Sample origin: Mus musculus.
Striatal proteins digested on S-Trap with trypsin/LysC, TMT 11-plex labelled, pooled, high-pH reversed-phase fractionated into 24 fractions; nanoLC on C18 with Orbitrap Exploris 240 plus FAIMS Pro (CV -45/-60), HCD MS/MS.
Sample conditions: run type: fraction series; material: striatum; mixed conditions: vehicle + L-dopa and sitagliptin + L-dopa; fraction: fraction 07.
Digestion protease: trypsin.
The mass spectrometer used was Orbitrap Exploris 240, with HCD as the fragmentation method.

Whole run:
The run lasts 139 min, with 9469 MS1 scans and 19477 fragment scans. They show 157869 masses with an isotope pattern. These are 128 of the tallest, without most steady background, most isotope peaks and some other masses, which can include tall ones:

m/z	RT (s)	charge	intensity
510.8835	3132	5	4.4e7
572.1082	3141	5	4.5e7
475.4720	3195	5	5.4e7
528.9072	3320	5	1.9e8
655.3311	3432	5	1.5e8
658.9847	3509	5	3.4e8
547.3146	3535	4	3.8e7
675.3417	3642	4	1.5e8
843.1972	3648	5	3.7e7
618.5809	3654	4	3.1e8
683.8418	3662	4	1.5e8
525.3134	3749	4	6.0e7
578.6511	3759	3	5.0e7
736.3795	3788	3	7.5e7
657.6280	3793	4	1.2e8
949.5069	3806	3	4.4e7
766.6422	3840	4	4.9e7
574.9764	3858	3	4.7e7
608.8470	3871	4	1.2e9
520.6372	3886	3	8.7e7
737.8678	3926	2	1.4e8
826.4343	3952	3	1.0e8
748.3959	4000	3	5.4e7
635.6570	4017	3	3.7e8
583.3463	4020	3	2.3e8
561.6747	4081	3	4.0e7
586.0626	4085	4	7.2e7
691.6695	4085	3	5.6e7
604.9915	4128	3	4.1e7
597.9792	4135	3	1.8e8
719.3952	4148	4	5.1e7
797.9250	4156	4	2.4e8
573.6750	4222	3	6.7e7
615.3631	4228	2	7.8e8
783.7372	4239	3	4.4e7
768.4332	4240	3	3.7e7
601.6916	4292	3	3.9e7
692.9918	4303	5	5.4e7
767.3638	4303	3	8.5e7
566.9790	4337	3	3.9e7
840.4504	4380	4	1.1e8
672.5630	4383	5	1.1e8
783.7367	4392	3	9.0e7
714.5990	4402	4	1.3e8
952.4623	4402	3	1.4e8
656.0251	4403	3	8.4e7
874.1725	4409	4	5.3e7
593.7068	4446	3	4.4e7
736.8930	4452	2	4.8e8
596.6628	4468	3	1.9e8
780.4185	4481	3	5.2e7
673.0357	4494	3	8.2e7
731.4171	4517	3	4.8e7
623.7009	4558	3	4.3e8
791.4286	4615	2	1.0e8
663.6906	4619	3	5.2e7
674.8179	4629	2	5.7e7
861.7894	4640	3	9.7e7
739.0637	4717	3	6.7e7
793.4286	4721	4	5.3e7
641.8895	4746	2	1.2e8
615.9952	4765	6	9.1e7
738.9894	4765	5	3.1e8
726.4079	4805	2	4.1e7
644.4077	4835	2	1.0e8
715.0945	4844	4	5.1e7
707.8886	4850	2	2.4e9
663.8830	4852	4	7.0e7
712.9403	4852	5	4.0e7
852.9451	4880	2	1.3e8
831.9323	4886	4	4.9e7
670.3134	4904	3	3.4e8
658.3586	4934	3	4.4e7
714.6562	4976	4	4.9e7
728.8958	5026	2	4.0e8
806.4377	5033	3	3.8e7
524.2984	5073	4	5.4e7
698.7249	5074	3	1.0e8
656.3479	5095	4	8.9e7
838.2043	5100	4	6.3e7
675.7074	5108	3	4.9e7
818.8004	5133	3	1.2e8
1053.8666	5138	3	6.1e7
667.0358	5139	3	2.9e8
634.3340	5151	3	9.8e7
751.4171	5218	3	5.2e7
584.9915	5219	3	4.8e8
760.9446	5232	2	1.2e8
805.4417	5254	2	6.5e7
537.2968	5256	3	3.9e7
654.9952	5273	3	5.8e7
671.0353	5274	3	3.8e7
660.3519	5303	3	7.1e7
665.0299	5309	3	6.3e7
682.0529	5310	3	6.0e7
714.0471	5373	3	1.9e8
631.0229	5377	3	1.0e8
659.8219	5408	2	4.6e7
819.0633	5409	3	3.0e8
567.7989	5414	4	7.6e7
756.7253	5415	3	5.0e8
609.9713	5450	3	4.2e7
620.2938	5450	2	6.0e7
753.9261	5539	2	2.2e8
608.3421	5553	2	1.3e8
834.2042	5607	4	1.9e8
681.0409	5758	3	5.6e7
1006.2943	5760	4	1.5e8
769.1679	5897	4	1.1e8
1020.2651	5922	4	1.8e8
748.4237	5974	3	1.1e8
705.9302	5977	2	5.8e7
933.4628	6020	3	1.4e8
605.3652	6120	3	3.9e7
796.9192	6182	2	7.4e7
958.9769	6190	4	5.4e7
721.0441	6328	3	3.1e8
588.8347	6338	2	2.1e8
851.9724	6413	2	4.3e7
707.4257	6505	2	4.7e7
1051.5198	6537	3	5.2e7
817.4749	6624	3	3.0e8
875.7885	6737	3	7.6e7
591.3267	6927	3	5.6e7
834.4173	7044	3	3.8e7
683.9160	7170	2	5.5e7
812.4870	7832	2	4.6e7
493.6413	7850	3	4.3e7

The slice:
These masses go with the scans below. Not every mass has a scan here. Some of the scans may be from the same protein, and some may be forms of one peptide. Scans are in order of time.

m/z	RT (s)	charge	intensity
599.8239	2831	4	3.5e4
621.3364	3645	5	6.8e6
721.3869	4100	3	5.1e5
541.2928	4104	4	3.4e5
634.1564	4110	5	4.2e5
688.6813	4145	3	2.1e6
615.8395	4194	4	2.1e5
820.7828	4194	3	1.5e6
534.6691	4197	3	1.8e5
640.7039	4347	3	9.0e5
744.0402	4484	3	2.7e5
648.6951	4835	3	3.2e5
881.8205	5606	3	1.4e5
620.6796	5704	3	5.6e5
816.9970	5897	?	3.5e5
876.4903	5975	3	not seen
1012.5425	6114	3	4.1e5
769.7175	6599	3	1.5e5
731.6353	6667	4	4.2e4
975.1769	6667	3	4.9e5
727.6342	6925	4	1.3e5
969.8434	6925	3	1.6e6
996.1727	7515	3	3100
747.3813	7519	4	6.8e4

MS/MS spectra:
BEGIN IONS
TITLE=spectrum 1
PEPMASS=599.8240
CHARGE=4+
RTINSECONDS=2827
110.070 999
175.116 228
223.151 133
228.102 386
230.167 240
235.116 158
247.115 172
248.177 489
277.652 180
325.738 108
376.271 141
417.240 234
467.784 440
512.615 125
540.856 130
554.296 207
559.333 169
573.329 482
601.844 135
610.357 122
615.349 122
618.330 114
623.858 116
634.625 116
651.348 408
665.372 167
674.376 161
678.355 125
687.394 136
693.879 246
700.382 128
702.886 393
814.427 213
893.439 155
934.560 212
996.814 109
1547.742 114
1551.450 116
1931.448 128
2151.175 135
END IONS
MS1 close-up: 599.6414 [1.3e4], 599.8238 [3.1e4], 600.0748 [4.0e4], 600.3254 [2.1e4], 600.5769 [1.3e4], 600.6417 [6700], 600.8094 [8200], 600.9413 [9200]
Proposed peptides: unknown

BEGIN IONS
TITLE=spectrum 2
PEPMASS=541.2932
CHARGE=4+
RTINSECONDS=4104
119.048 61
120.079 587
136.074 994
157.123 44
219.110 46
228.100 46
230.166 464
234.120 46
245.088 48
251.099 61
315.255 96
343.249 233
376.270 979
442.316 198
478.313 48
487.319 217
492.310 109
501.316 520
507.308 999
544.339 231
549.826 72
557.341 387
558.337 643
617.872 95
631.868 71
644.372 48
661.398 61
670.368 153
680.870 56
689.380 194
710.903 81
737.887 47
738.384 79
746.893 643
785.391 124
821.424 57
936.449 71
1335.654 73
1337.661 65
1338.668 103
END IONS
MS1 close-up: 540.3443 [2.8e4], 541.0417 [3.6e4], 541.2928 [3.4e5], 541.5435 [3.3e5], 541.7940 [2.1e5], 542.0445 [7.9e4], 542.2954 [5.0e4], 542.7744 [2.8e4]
Proposed peptides:
* (tmt)-LVDSK(tmt)NFDDYMK(tmt), probability 0.99
Source protein: Fatty acid-binding protein, heart (Fabp3, P11404)
Peak assignments: y1 at 376.270, y2 at 507.308, y3 at 670.368, y4 at 785.391, b1 at 343.249, b2 at 442.316, b3 at 557.341, b4 at 644.372, b5++ at 501.316, b6++ at 558.337, b7++ at 631.868, b8++ at 689.380, b9++ at 746.893, b5-H2O++ at 492.310, b6-NH3++ at 549.826, b8-NH3++ at 680.870, b9-H2O++ at 737.887, b9-NH3++ at 738.384, a1 at 315.255, imm. F at 120.079, imm. Y at 136.074, tag ion at 230.166

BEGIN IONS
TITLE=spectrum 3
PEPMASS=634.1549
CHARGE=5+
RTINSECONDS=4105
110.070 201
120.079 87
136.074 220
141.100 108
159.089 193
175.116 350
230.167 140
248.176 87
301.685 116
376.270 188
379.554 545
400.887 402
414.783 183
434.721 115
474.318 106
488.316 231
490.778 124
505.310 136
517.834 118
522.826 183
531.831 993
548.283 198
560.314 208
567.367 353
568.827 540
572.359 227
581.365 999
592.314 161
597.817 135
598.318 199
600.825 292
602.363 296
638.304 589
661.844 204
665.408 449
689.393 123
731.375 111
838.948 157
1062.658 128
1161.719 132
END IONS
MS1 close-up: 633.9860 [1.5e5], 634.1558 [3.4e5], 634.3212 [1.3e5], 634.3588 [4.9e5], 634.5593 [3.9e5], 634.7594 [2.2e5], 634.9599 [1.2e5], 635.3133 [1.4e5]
Proposed peptides:
* (tmt)-LTSAIGAQGPASMMAYLLVSGLFLTRLR, probability 0.60
* other, probability 0.40
Source protein: ATP-binding cassette sub-family D member 3 (Abcd3, P55096), if the peptide is right
Peak assignments: y1 at 175.116, y8++ at 488.316, y9 at 1062.658, y9++ at 531.831, y10 at 1161.719, y10++ at 581.365, b4 at 602.363, y9-H2O++ at 522.826, y10-H2O++ at 572.359, imm. F at 120.079, imm. Y at 136.074

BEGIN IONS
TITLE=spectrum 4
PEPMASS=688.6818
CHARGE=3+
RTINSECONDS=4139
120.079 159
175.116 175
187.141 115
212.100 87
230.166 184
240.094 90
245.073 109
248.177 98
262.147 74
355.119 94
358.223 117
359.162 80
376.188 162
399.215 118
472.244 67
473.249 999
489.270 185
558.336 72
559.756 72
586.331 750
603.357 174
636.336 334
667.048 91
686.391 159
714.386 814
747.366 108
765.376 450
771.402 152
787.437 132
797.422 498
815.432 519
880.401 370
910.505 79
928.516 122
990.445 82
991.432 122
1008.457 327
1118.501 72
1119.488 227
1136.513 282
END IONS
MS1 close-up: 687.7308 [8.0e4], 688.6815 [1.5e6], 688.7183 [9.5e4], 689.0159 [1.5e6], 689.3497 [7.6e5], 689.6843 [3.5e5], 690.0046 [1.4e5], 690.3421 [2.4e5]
Proposed peptides:
* (tmt)-QDLQTLQQDEFLNSR, probability 0.99
Source protein: Aftiphilin (Aftph, Q80WT5)
Peak assignments: y1 at 175.116, y2 at 262.147, y3 at 376.188, y4 at 489.270, y5 at 636.336, y6 at 765.376, y7 at 880.401, y8 at 1008.457, y9 at 1136.513, b1 at 358.223, b2 at 473.249, b3 at 586.331, b4 at 714.386, b5 at 815.432, b6 at 928.516, y3-NH3 at 359.162, y4-NH3 at 472.244, y6-H2O at 747.366, y8-H2O at 990.445, y8-NH3 at 991.432, y9-H2O at 1118.501, y9-NH3 at 1119.488, y9-H2O++ at 559.756, b5-H2O at 797.422, b6-H2O at 910.505, a3 at 558.336, a4 at 686.391, a5 at 787.437, DE internal at 245.073, imm. F at 120.079, tag ion at 230.166

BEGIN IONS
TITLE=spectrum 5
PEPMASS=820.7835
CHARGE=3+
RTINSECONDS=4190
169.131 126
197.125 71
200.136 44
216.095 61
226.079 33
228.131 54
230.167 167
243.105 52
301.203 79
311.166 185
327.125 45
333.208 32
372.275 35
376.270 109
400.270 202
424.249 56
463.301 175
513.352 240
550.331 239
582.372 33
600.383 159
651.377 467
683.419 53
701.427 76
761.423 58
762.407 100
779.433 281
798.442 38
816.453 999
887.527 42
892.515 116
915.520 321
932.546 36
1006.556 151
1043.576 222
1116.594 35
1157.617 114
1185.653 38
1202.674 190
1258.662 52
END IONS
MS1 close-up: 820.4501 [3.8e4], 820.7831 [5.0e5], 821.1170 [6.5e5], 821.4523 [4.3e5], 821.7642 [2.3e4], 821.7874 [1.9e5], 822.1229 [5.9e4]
Proposed peptides:
* (tmt)-AVLSTDVQNTPVNLQTSSK(tmt), probability 0.99
Source protein: PHD finger protein 21A (Phf21a, Q6ZPK0)
Peak assignments: y1 at 376.270, y2 at 463.301, y3 at 550.331, y4 at 651.377, y5 at 779.433, y6 at 892.515, y7 at 1006.556, y9 at 1202.674, b1 at 301.203, b2 at 400.270, b3 at 513.352, b4 at 600.383, b5 at 701.427, b6 at 816.453, b7 at 915.520, b8 at 1043.576, b9 at 1157.617, b10 at 1258.662, y5-H2O at 761.423, y5-NH3 at 762.407, y9-NH3 at 1185.653, b4-H2O at 582.372, b5-H2O at 683.419, b6-H2O at 798.442, a2 at 372.275, a7 at 887.527, PV-CO internal at 169.131, PV internal at 197.125, VQ-CO internal at 200.136, NT internal at 216.095, VQ internal at 228.131, QN internal at 243.105, PVN internal at 311.166, PVNL internal at 424.249, tag ion at 230.167

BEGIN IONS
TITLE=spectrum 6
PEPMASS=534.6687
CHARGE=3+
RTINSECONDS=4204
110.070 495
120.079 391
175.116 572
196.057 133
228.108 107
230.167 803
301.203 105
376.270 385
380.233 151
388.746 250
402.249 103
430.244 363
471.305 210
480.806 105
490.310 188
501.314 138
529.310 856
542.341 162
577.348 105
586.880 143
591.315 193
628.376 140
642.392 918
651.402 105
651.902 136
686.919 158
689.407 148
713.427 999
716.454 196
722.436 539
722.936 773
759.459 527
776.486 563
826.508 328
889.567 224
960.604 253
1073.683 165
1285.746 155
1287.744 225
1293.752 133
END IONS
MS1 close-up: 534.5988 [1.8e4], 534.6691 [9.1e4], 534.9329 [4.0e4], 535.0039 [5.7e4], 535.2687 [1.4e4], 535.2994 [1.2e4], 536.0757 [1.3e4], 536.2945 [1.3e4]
Proposed peptides:
* (tmt)-AEVLALPFK(tmt)R, probability 0.99
Source protein: Integrator complex subunit 9 (Ints9, Q8K114)
Peak assignments: y1 at 175.116, y4 at 776.486, y4++ at 388.746, y5 at 889.567, y6 at 960.604, y6++ at 480.806, y7 at 1073.683, y8++ at 586.880, y9++ at 651.402, b1 at 301.203, b2 at 430.244, b3 at 529.310, b4 at 642.392, b5 at 713.427, b6 at 826.508, y4-NH3 at 759.459, y4-NH3++ at 380.233, a2 at 402.249, a3 at 501.314, imm. F at 120.079, tag ion at 230.167, y9++ isotope at 651.902

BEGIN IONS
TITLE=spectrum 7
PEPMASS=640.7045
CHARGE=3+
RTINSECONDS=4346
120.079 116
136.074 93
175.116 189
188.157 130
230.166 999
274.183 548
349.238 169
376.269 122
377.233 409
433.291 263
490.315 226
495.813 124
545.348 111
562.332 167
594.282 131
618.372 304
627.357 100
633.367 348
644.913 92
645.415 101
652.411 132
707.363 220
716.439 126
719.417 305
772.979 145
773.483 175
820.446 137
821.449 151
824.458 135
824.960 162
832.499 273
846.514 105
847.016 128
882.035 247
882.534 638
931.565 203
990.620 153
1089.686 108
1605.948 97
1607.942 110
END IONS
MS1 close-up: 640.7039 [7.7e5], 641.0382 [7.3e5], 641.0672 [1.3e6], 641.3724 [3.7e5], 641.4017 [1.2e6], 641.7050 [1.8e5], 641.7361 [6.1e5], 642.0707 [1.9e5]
Proposed peptides:
* (tmt)-C(cam)FGLLLSPGK(tmt)DVR, probability 0.85
* other, probability 0.15
Source protein: Rab GTPase-activating protein 1 (Rabgap1, A2AWA9)
Peak assignments: y1 at 175.116, y2 at 274.183, b3 at 594.282, b4 at 707.363, b5 at 820.446, PGK(tmt)D internal at 627.357, imm. F at 120.079, tag ion at 230.166

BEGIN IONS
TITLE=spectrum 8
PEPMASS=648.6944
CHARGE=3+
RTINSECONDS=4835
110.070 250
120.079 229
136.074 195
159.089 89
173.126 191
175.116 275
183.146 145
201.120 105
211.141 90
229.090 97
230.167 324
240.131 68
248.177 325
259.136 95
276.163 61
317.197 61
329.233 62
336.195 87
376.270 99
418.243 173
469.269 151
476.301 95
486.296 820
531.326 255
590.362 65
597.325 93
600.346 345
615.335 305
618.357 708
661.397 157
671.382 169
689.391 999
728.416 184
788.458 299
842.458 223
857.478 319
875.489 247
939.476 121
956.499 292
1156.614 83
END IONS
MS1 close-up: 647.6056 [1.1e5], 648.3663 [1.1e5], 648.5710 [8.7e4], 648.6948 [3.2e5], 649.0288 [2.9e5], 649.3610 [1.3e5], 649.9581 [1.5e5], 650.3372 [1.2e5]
Proposed peptides:
* (tmt)-STLSAVSLNNLEPITR, probability 0.99
Source protein: UBX domain-containing protein 2A (Ubxn2a, Q99KJ0)
Peak assignments: y1 at 175.116, y2 at 276.163, y4 at 486.296, y5 at 615.335, y6 at 728.416, y7 at 842.458, y8 at 956.499, y10 at 1156.614, b1 at 317.197, b2 at 418.243, b3 at 531.326, b4 at 618.357, b5 at 689.391, b6 at 788.458, b7 at 875.489, y2-NH3 at 259.136, y4-NH3 at 469.269, y5-H2O at 597.325, y8-NH3 at 939.476, b4-H2O at 600.346, b5-H2O at 671.382, b7-H2O at 857.478, a4 at 590.362, a5 at 661.397, LS-CO internal at 173.126, PI-CO internal at 183.146, LS internal at 201.120, PI internal at 211.141, NN internal at 229.090, tag ion at 230.167

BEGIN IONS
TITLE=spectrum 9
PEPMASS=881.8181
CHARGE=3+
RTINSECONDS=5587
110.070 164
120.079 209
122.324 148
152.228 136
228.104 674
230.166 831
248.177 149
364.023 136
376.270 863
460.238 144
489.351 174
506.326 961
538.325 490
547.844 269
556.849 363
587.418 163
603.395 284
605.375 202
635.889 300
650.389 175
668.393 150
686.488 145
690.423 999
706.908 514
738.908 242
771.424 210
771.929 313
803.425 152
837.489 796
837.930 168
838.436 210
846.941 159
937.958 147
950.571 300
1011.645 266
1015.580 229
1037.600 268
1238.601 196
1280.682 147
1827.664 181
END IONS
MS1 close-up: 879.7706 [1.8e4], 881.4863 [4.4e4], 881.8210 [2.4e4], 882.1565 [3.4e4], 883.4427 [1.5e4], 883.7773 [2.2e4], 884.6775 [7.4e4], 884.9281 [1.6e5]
Proposed peptides:
* (tmt)-K(tmt)LM(ox)LDTWNESIFSNIK(tmt) with an M+1 precursor, probability 0.99
Source protein: Cullin-5 (Cul5, Q9D5V5)
Peak assignments: y1 at 376.270, y2 at 489.351, y3 at 603.395, y4 at 690.423, y5 at 837.489, y6 at 950.571, y7 at 1037.600, y9 at 1280.682, b1 at 587.418, b5++ at 538.325, b8++ at 738.908, b9++ at 803.425, b10++ at 846.941, b5-CH4SO at 1011.645, b10-H2O++ at 837.930, imm. F at 120.079, tag ion at 230.166, b10-H2O++ isotope at 838.436

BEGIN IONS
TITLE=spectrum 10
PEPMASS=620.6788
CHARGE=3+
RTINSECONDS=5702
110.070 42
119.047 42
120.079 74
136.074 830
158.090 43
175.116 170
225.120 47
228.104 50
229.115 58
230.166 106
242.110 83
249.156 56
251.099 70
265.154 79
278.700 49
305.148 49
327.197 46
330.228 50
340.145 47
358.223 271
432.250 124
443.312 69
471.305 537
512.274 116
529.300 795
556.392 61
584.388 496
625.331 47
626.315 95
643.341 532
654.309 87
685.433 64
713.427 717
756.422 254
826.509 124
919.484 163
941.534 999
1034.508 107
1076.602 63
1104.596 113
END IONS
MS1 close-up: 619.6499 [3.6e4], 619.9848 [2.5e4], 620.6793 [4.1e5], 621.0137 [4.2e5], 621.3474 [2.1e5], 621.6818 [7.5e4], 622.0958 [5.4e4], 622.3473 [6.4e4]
Proposed peptides:
* (tmt)-QLIELDYLNPGSIR, probability 0.99
Source protein: Probable ATP-dependent RNA helicase DDX20 (Ddx20, Q9JJY4)
Peak assignments: y1 at 175.116, y4 at 432.250, y5 at 529.300, y5++ at 265.154, y6 at 643.341, y7 at 756.422, y8 at 919.484, y9 at 1034.508, b1 at 358.223, b2 at 471.305, b3 at 584.388, b4 at 713.427, b5 at 826.509, b6 at 941.534, b7 at 1104.596, y1-NH3 at 158.090, y5-NH3 at 512.274, y6-H2O at 625.331, y6-NH3 at 626.315, a1 at 330.228, a2 at 443.312, a3 at 556.392, a4 at 685.433, a7 at 1076.602, LD internal at 229.115, PGS internal at 242.110, imm. Y at 136.074, tag ion at 230.166

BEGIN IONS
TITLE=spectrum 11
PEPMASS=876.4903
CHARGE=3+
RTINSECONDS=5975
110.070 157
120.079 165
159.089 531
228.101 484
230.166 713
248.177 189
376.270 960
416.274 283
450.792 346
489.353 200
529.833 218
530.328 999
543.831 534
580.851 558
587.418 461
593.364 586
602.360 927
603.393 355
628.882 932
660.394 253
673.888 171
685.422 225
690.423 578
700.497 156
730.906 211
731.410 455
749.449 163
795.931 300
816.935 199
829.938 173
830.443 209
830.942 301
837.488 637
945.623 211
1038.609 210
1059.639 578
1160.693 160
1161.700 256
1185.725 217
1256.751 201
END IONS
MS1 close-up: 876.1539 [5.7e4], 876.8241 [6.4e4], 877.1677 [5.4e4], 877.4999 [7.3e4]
Proposed peptides:
* (tmt)-K(tmt)LMLDTWNESIFSNIK(tmt) with an M+1 precursor, probability 0.95
Source protein: Cullin-5 (Cul5, Q9D5V5)
Peak assignments: y1 at 376.270, y2 at 489.353, y3 at 603.393, y4 at 690.423, y5 at 837.488, b1 at 587.418, b2 at 700.497, b3++ at 416.274, b5 at 1059.639, b5++ at 530.328, b6 at 1160.693, b6++ at 580.851, b7++ at 673.888, b8++ at 730.906, b10-H2O++ at 829.938, imm. F at 120.079, imm. W at 159.089, tag ion at 230.166, b8++ isotope at 731.410, b10-H2O++ isotope at 830.443, b10-H2O++ 2nd isotope at 830.942, b6 isotope at 1161.700

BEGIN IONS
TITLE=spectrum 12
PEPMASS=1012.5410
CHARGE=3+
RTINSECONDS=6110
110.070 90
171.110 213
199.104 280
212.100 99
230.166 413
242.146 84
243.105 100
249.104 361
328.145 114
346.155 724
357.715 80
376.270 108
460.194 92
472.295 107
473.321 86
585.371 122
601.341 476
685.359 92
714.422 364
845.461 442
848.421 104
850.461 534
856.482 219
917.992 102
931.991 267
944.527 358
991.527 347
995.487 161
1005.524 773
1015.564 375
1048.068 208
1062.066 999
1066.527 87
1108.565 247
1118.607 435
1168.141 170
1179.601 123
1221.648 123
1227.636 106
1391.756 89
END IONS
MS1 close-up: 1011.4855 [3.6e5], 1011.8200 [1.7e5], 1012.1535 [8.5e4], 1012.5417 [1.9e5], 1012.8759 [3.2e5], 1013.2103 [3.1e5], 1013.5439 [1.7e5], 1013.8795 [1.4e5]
Proposed peptides:
* K(tmt)NEIMVAPDK(tmt)DYFLIVIQNPTE, probability 0.65
* (tmt)-KNEIMVAPDK(tmt)DYFLIVIQNPTE, probability 0.30
The site of the modification is ambiguous.
Source protein: Dynein light chain roadblock-type 1 (Dynlrb1, P62627)
Peak assignments, taking the likeliest candidate: y2 at 249.104, y3 at 346.155, y4 at 460.194, b2 at 472.295, b3 at 601.341, b4 at 714.422, b4++ at 357.715, b5 at 845.461, b6 at 944.527, b7 at 1015.564, b9 at 1227.636, b11++ at 850.461, b12++ at 931.991, b13++ at 1005.524, b14++ at 1062.066, b15++ at 1118.607, b16++ at 1168.141, y3-H2O at 328.145, VA internal at 171.110, PT internal at 199.104, NP internal at 212.100, IQ internal at 242.146, QN internal at 243.105, PDK(tmt)D internal at 685.359, PDK(tmt)DY internal at 848.421, PDK(tmt)DYF internal at 995.487, tag ion at 230.166

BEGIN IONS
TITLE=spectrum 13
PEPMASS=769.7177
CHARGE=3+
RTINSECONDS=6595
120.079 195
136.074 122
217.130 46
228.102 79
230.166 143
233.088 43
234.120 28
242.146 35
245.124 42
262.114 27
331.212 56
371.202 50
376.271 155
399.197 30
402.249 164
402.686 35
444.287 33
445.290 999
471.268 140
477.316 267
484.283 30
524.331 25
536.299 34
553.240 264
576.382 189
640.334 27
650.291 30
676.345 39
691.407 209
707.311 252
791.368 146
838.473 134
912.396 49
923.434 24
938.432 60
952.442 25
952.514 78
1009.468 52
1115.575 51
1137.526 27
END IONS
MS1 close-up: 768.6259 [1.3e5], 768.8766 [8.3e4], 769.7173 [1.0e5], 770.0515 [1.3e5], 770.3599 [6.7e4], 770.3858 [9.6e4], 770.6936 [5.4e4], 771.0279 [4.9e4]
Proposed peptides:
* (tmt)-TAC(triox)PGPFLQYNFDVTK(tmt), probability 0.90
Source protein: Acetyl-coenzyme A synthetase, cytoplasmic (Acss2, Q9QXG4)
Peak assignments: y1 at 376.271, y2 at 477.316, y3 at 576.382, y4 at 691.407, y5 at 838.473, y6 at 952.514, y7 at 1115.575, b1 at 331.212, b2 at 402.249, b3 at 553.240, b4 at 650.291, b5 at 707.311, PF-CO internal at 217.130, NF-CO internal at 234.120, LQ internal at 242.146, PF internal at 245.124, NF internal at 262.114, PGPF internal at 399.197, PGPFLQ internal at 640.334, imm. F at 120.079, imm. Y at 136.074, tag ion at 230.166

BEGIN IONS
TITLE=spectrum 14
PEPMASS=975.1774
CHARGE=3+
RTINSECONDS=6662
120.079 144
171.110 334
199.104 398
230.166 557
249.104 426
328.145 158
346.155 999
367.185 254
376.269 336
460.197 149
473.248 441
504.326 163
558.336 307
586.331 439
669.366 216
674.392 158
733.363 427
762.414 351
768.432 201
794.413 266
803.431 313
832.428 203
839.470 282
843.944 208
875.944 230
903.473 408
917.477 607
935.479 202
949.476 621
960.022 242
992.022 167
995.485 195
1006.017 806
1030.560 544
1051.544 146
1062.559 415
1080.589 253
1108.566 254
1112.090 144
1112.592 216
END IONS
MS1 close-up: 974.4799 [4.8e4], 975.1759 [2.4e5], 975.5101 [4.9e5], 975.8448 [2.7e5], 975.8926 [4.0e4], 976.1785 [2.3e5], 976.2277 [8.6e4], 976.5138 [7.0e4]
Proposed peptides:
* (tmt)-NEIM(ox)VAPDK(tmt)DYFLIVIQNPTE, probability 0.99
Source protein: Dynein light chain roadblock-type 1 (Dynlrb1, P62627)
Peak assignments: y2 at 249.104, y3 at 346.155, y4 at 460.197, b2 at 473.248, b3 at 586.331, b4 at 733.363, b5 at 832.428, b6 at 903.473, b10++ at 794.413, b11++ at 875.944, b12++ at 949.476, b13++ at 1006.017, b14++ at 1062.559, b15++ at 1112.090, y3-H2O at 328.145, b4-CH4SO at 669.366, b5-CH4SO at 768.432, b6-CH4SO at 839.470, b8-CH4SO at 1051.544, a3 at 558.336, VA internal at 171.110, PT internal at 199.104, PDK(tmt)DYF internal at 995.485, imm. F at 120.079, tag ion at 230.166, b15++ isotope at 1112.592

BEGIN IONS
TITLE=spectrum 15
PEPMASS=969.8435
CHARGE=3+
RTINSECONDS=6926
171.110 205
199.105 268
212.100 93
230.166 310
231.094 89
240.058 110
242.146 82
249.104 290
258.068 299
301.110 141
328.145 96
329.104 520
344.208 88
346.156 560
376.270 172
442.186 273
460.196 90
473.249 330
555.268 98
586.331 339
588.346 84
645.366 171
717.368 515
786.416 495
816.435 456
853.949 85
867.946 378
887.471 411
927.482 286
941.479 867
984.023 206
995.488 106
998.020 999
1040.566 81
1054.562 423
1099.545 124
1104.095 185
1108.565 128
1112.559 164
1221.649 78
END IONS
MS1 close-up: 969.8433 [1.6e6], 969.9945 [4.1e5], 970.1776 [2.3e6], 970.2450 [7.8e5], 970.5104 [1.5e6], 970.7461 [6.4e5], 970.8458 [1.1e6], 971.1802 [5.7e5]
Relative to scan 14, this peptide measures about 16.00 Da lighter. Recurring here: scan 14's b2, b3, y2, y3 and y4. Moved by the same mass, divided by the ion's charge: that scan's b4 to 717.368, b5 to 816.435, b6 to 887.471, b10++ to 786.416, b11++ to 867.946.
Proposed peptides:
* (tmt)-NEIMVAPDK(tmt)DYFLIVIQNPTE, probability 0.99
Source protein: Dynein light chain roadblock-type 1 (Dynlrb1, P62627)
Peak assignments: y2 at 249.104, y3 at 346.156, y4 at 460.196, b1 at 344.208, b2 at 473.249, b3 at 586.331, b4 at 717.368, b5 at 816.435, b6 at 887.471, b8 at 1099.545, b10++ at 786.416, b11++ at 867.946, b12++ at 941.479, b13++ at 998.020, b14++ at 1054.562, b15++ at 1104.095, y2-H2O at 231.094, y3-H2O at 328.145, y4-H2O at 442.186, VA internal at 171.110, PT internal at 199.105, NP internal at 212.100, IQ internal at 242.146, PDK(tmt)DYF internal at 995.488, tag ion at 230.166

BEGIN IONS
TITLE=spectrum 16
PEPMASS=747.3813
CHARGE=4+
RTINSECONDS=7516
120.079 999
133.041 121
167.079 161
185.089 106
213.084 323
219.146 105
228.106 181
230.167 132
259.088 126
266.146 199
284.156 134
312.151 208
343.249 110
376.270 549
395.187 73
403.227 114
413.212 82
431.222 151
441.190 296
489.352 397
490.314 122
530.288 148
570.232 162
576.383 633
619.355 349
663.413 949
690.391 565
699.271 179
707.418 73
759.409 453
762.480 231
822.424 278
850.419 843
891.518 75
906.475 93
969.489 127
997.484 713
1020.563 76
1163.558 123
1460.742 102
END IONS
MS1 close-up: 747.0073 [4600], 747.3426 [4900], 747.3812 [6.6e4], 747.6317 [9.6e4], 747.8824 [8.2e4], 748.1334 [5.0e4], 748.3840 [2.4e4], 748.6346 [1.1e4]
Proposed peptides:
* (tmt)-IFEAC(cam)FPSVFVPDVEEEVSSLK(tmt), probability 0.99
Source protein: Aftiphilin (Aftph, Q80WT5)
Peak assignments: y1 at 376.270, y2 at 489.352, y3 at 576.383, y4 at 663.413, y5 at 762.480, y6 at 891.518, y7 at 1020.563, y11 at 1460.742, b1 at 343.249, b2 at 490.314, b3 at 619.355, b4 at 690.391, b5 at 850.419, b6 at 997.484, b8-H2O at 1163.558, a5 at 822.424, a6 at 969.489, PS-H2O internal at 167.079, PS internal at 185.089, PD internal at 213.084, EE internal at 259.088, PSV-H2O internal at 266.146, PSV internal at 284.156, VPD internal at 312.151, FPSV internal at 431.222, PDVE internal at 441.190, PSVFV internal at 530.288, PDVEE internal at 570.232, PDVEEE internal at 699.271, imm. F at 120.079, imm. C(cam) at 133.041, tag ion at 230.167

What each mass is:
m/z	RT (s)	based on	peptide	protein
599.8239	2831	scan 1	unknown	-
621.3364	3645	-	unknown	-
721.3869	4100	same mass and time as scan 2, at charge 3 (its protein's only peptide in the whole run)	(tmt)-LVDSK(tmt)NFDDYMK(tmt)	Fabp3 (rests on one peptide)
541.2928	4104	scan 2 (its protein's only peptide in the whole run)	(tmt)-LVDSK(tmt)NFDDYMK(tmt)	Fabp3 (rests on one peptide)
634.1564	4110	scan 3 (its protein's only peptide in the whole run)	(tmt)-LTSAIGAQGPASMMAYLLVSGLFLTRLR (uncertain)	Abcd3, if the peptide is right (rests on one peptide)
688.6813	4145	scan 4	(tmt)-QDLQTLQQDEFLNSR	Aftph
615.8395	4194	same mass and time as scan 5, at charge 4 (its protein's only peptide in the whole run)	(tmt)-AVLSTDVQNTPVNLQTSSK(tmt)	Phf21a (rests on one peptide)
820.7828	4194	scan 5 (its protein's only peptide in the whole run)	(tmt)-AVLSTDVQNTPVNLQTSSK(tmt)	Phf21a (rests on one peptide)
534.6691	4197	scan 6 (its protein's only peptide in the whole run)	(tmt)-AEVLALPFK(tmt)R	Ints9 (rests on one peptide)
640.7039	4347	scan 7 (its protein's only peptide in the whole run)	(tmt)-C(cam)FGLLLSPGK(tmt)DVR	Rabgap1 (rests on one peptide)
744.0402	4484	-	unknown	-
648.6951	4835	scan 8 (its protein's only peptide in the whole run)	(tmt)-STLSAVSLNNLEPITR	Ubxn2a (rests on one peptide)
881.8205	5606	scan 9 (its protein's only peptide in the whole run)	(tmt)-K(tmt)LM(ox)LDTWNESIFSNIK(tmt) with an M+1 precursor	Cul5 (rests on one peptide)
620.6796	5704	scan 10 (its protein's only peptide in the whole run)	(tmt)-QLIELDYLNPGSIR	Ddx20 (rests on one peptide)
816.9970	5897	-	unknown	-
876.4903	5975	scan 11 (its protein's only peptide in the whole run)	(tmt)-K(tmt)LMLDTWNESIFSNIK(tmt) with an M+1 precursor	Cul5 (rests on one peptide)
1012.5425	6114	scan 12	K(tmt)NEIMVAPDK(tmt)DYFLIVIQNPTE (site uncertain)	Dynlrb1
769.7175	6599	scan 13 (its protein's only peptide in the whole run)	(tmt)-TAC(triox)PGPFLQYNFDVTK(tmt)	Acss2 (rests on one peptide)
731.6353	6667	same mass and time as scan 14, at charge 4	(tmt)-NEIM(ox)VAPDK(tmt)DYFLIVIQNPTE	Dynlrb1
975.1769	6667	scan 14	(tmt)-NEIM(ox)VAPDK(tmt)DYFLIVIQNPTE	Dynlrb1
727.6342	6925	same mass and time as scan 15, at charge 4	(tmt)-NEIMVAPDK(tmt)DYFLIVIQNPTE	Dynlrb1
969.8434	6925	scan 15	(tmt)-NEIMVAPDK(tmt)DYFLIVIQNPTE	Dynlrb1
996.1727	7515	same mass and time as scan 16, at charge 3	(tmt)-IFEAC(cam)FPSVFVPDVEEEVSSLK(tmt)	Aftph
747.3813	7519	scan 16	(tmt)-IFEAC(cam)FPSVFVPDVEEEVSSLK(tmt)	Aftph

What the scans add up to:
- Scans 4 and 16: 2 peptides of Aftiphilin (Aftph, Q80WT5). These scans cover residues 315-329 and 651-672 of its 931 residues.
- Scans 12, 14 and 15: 2 peptides of Dynein light chain roadblock-type 1 (Dynlrb1, P62627). These scans cover residues 75-96 of its 96 residues.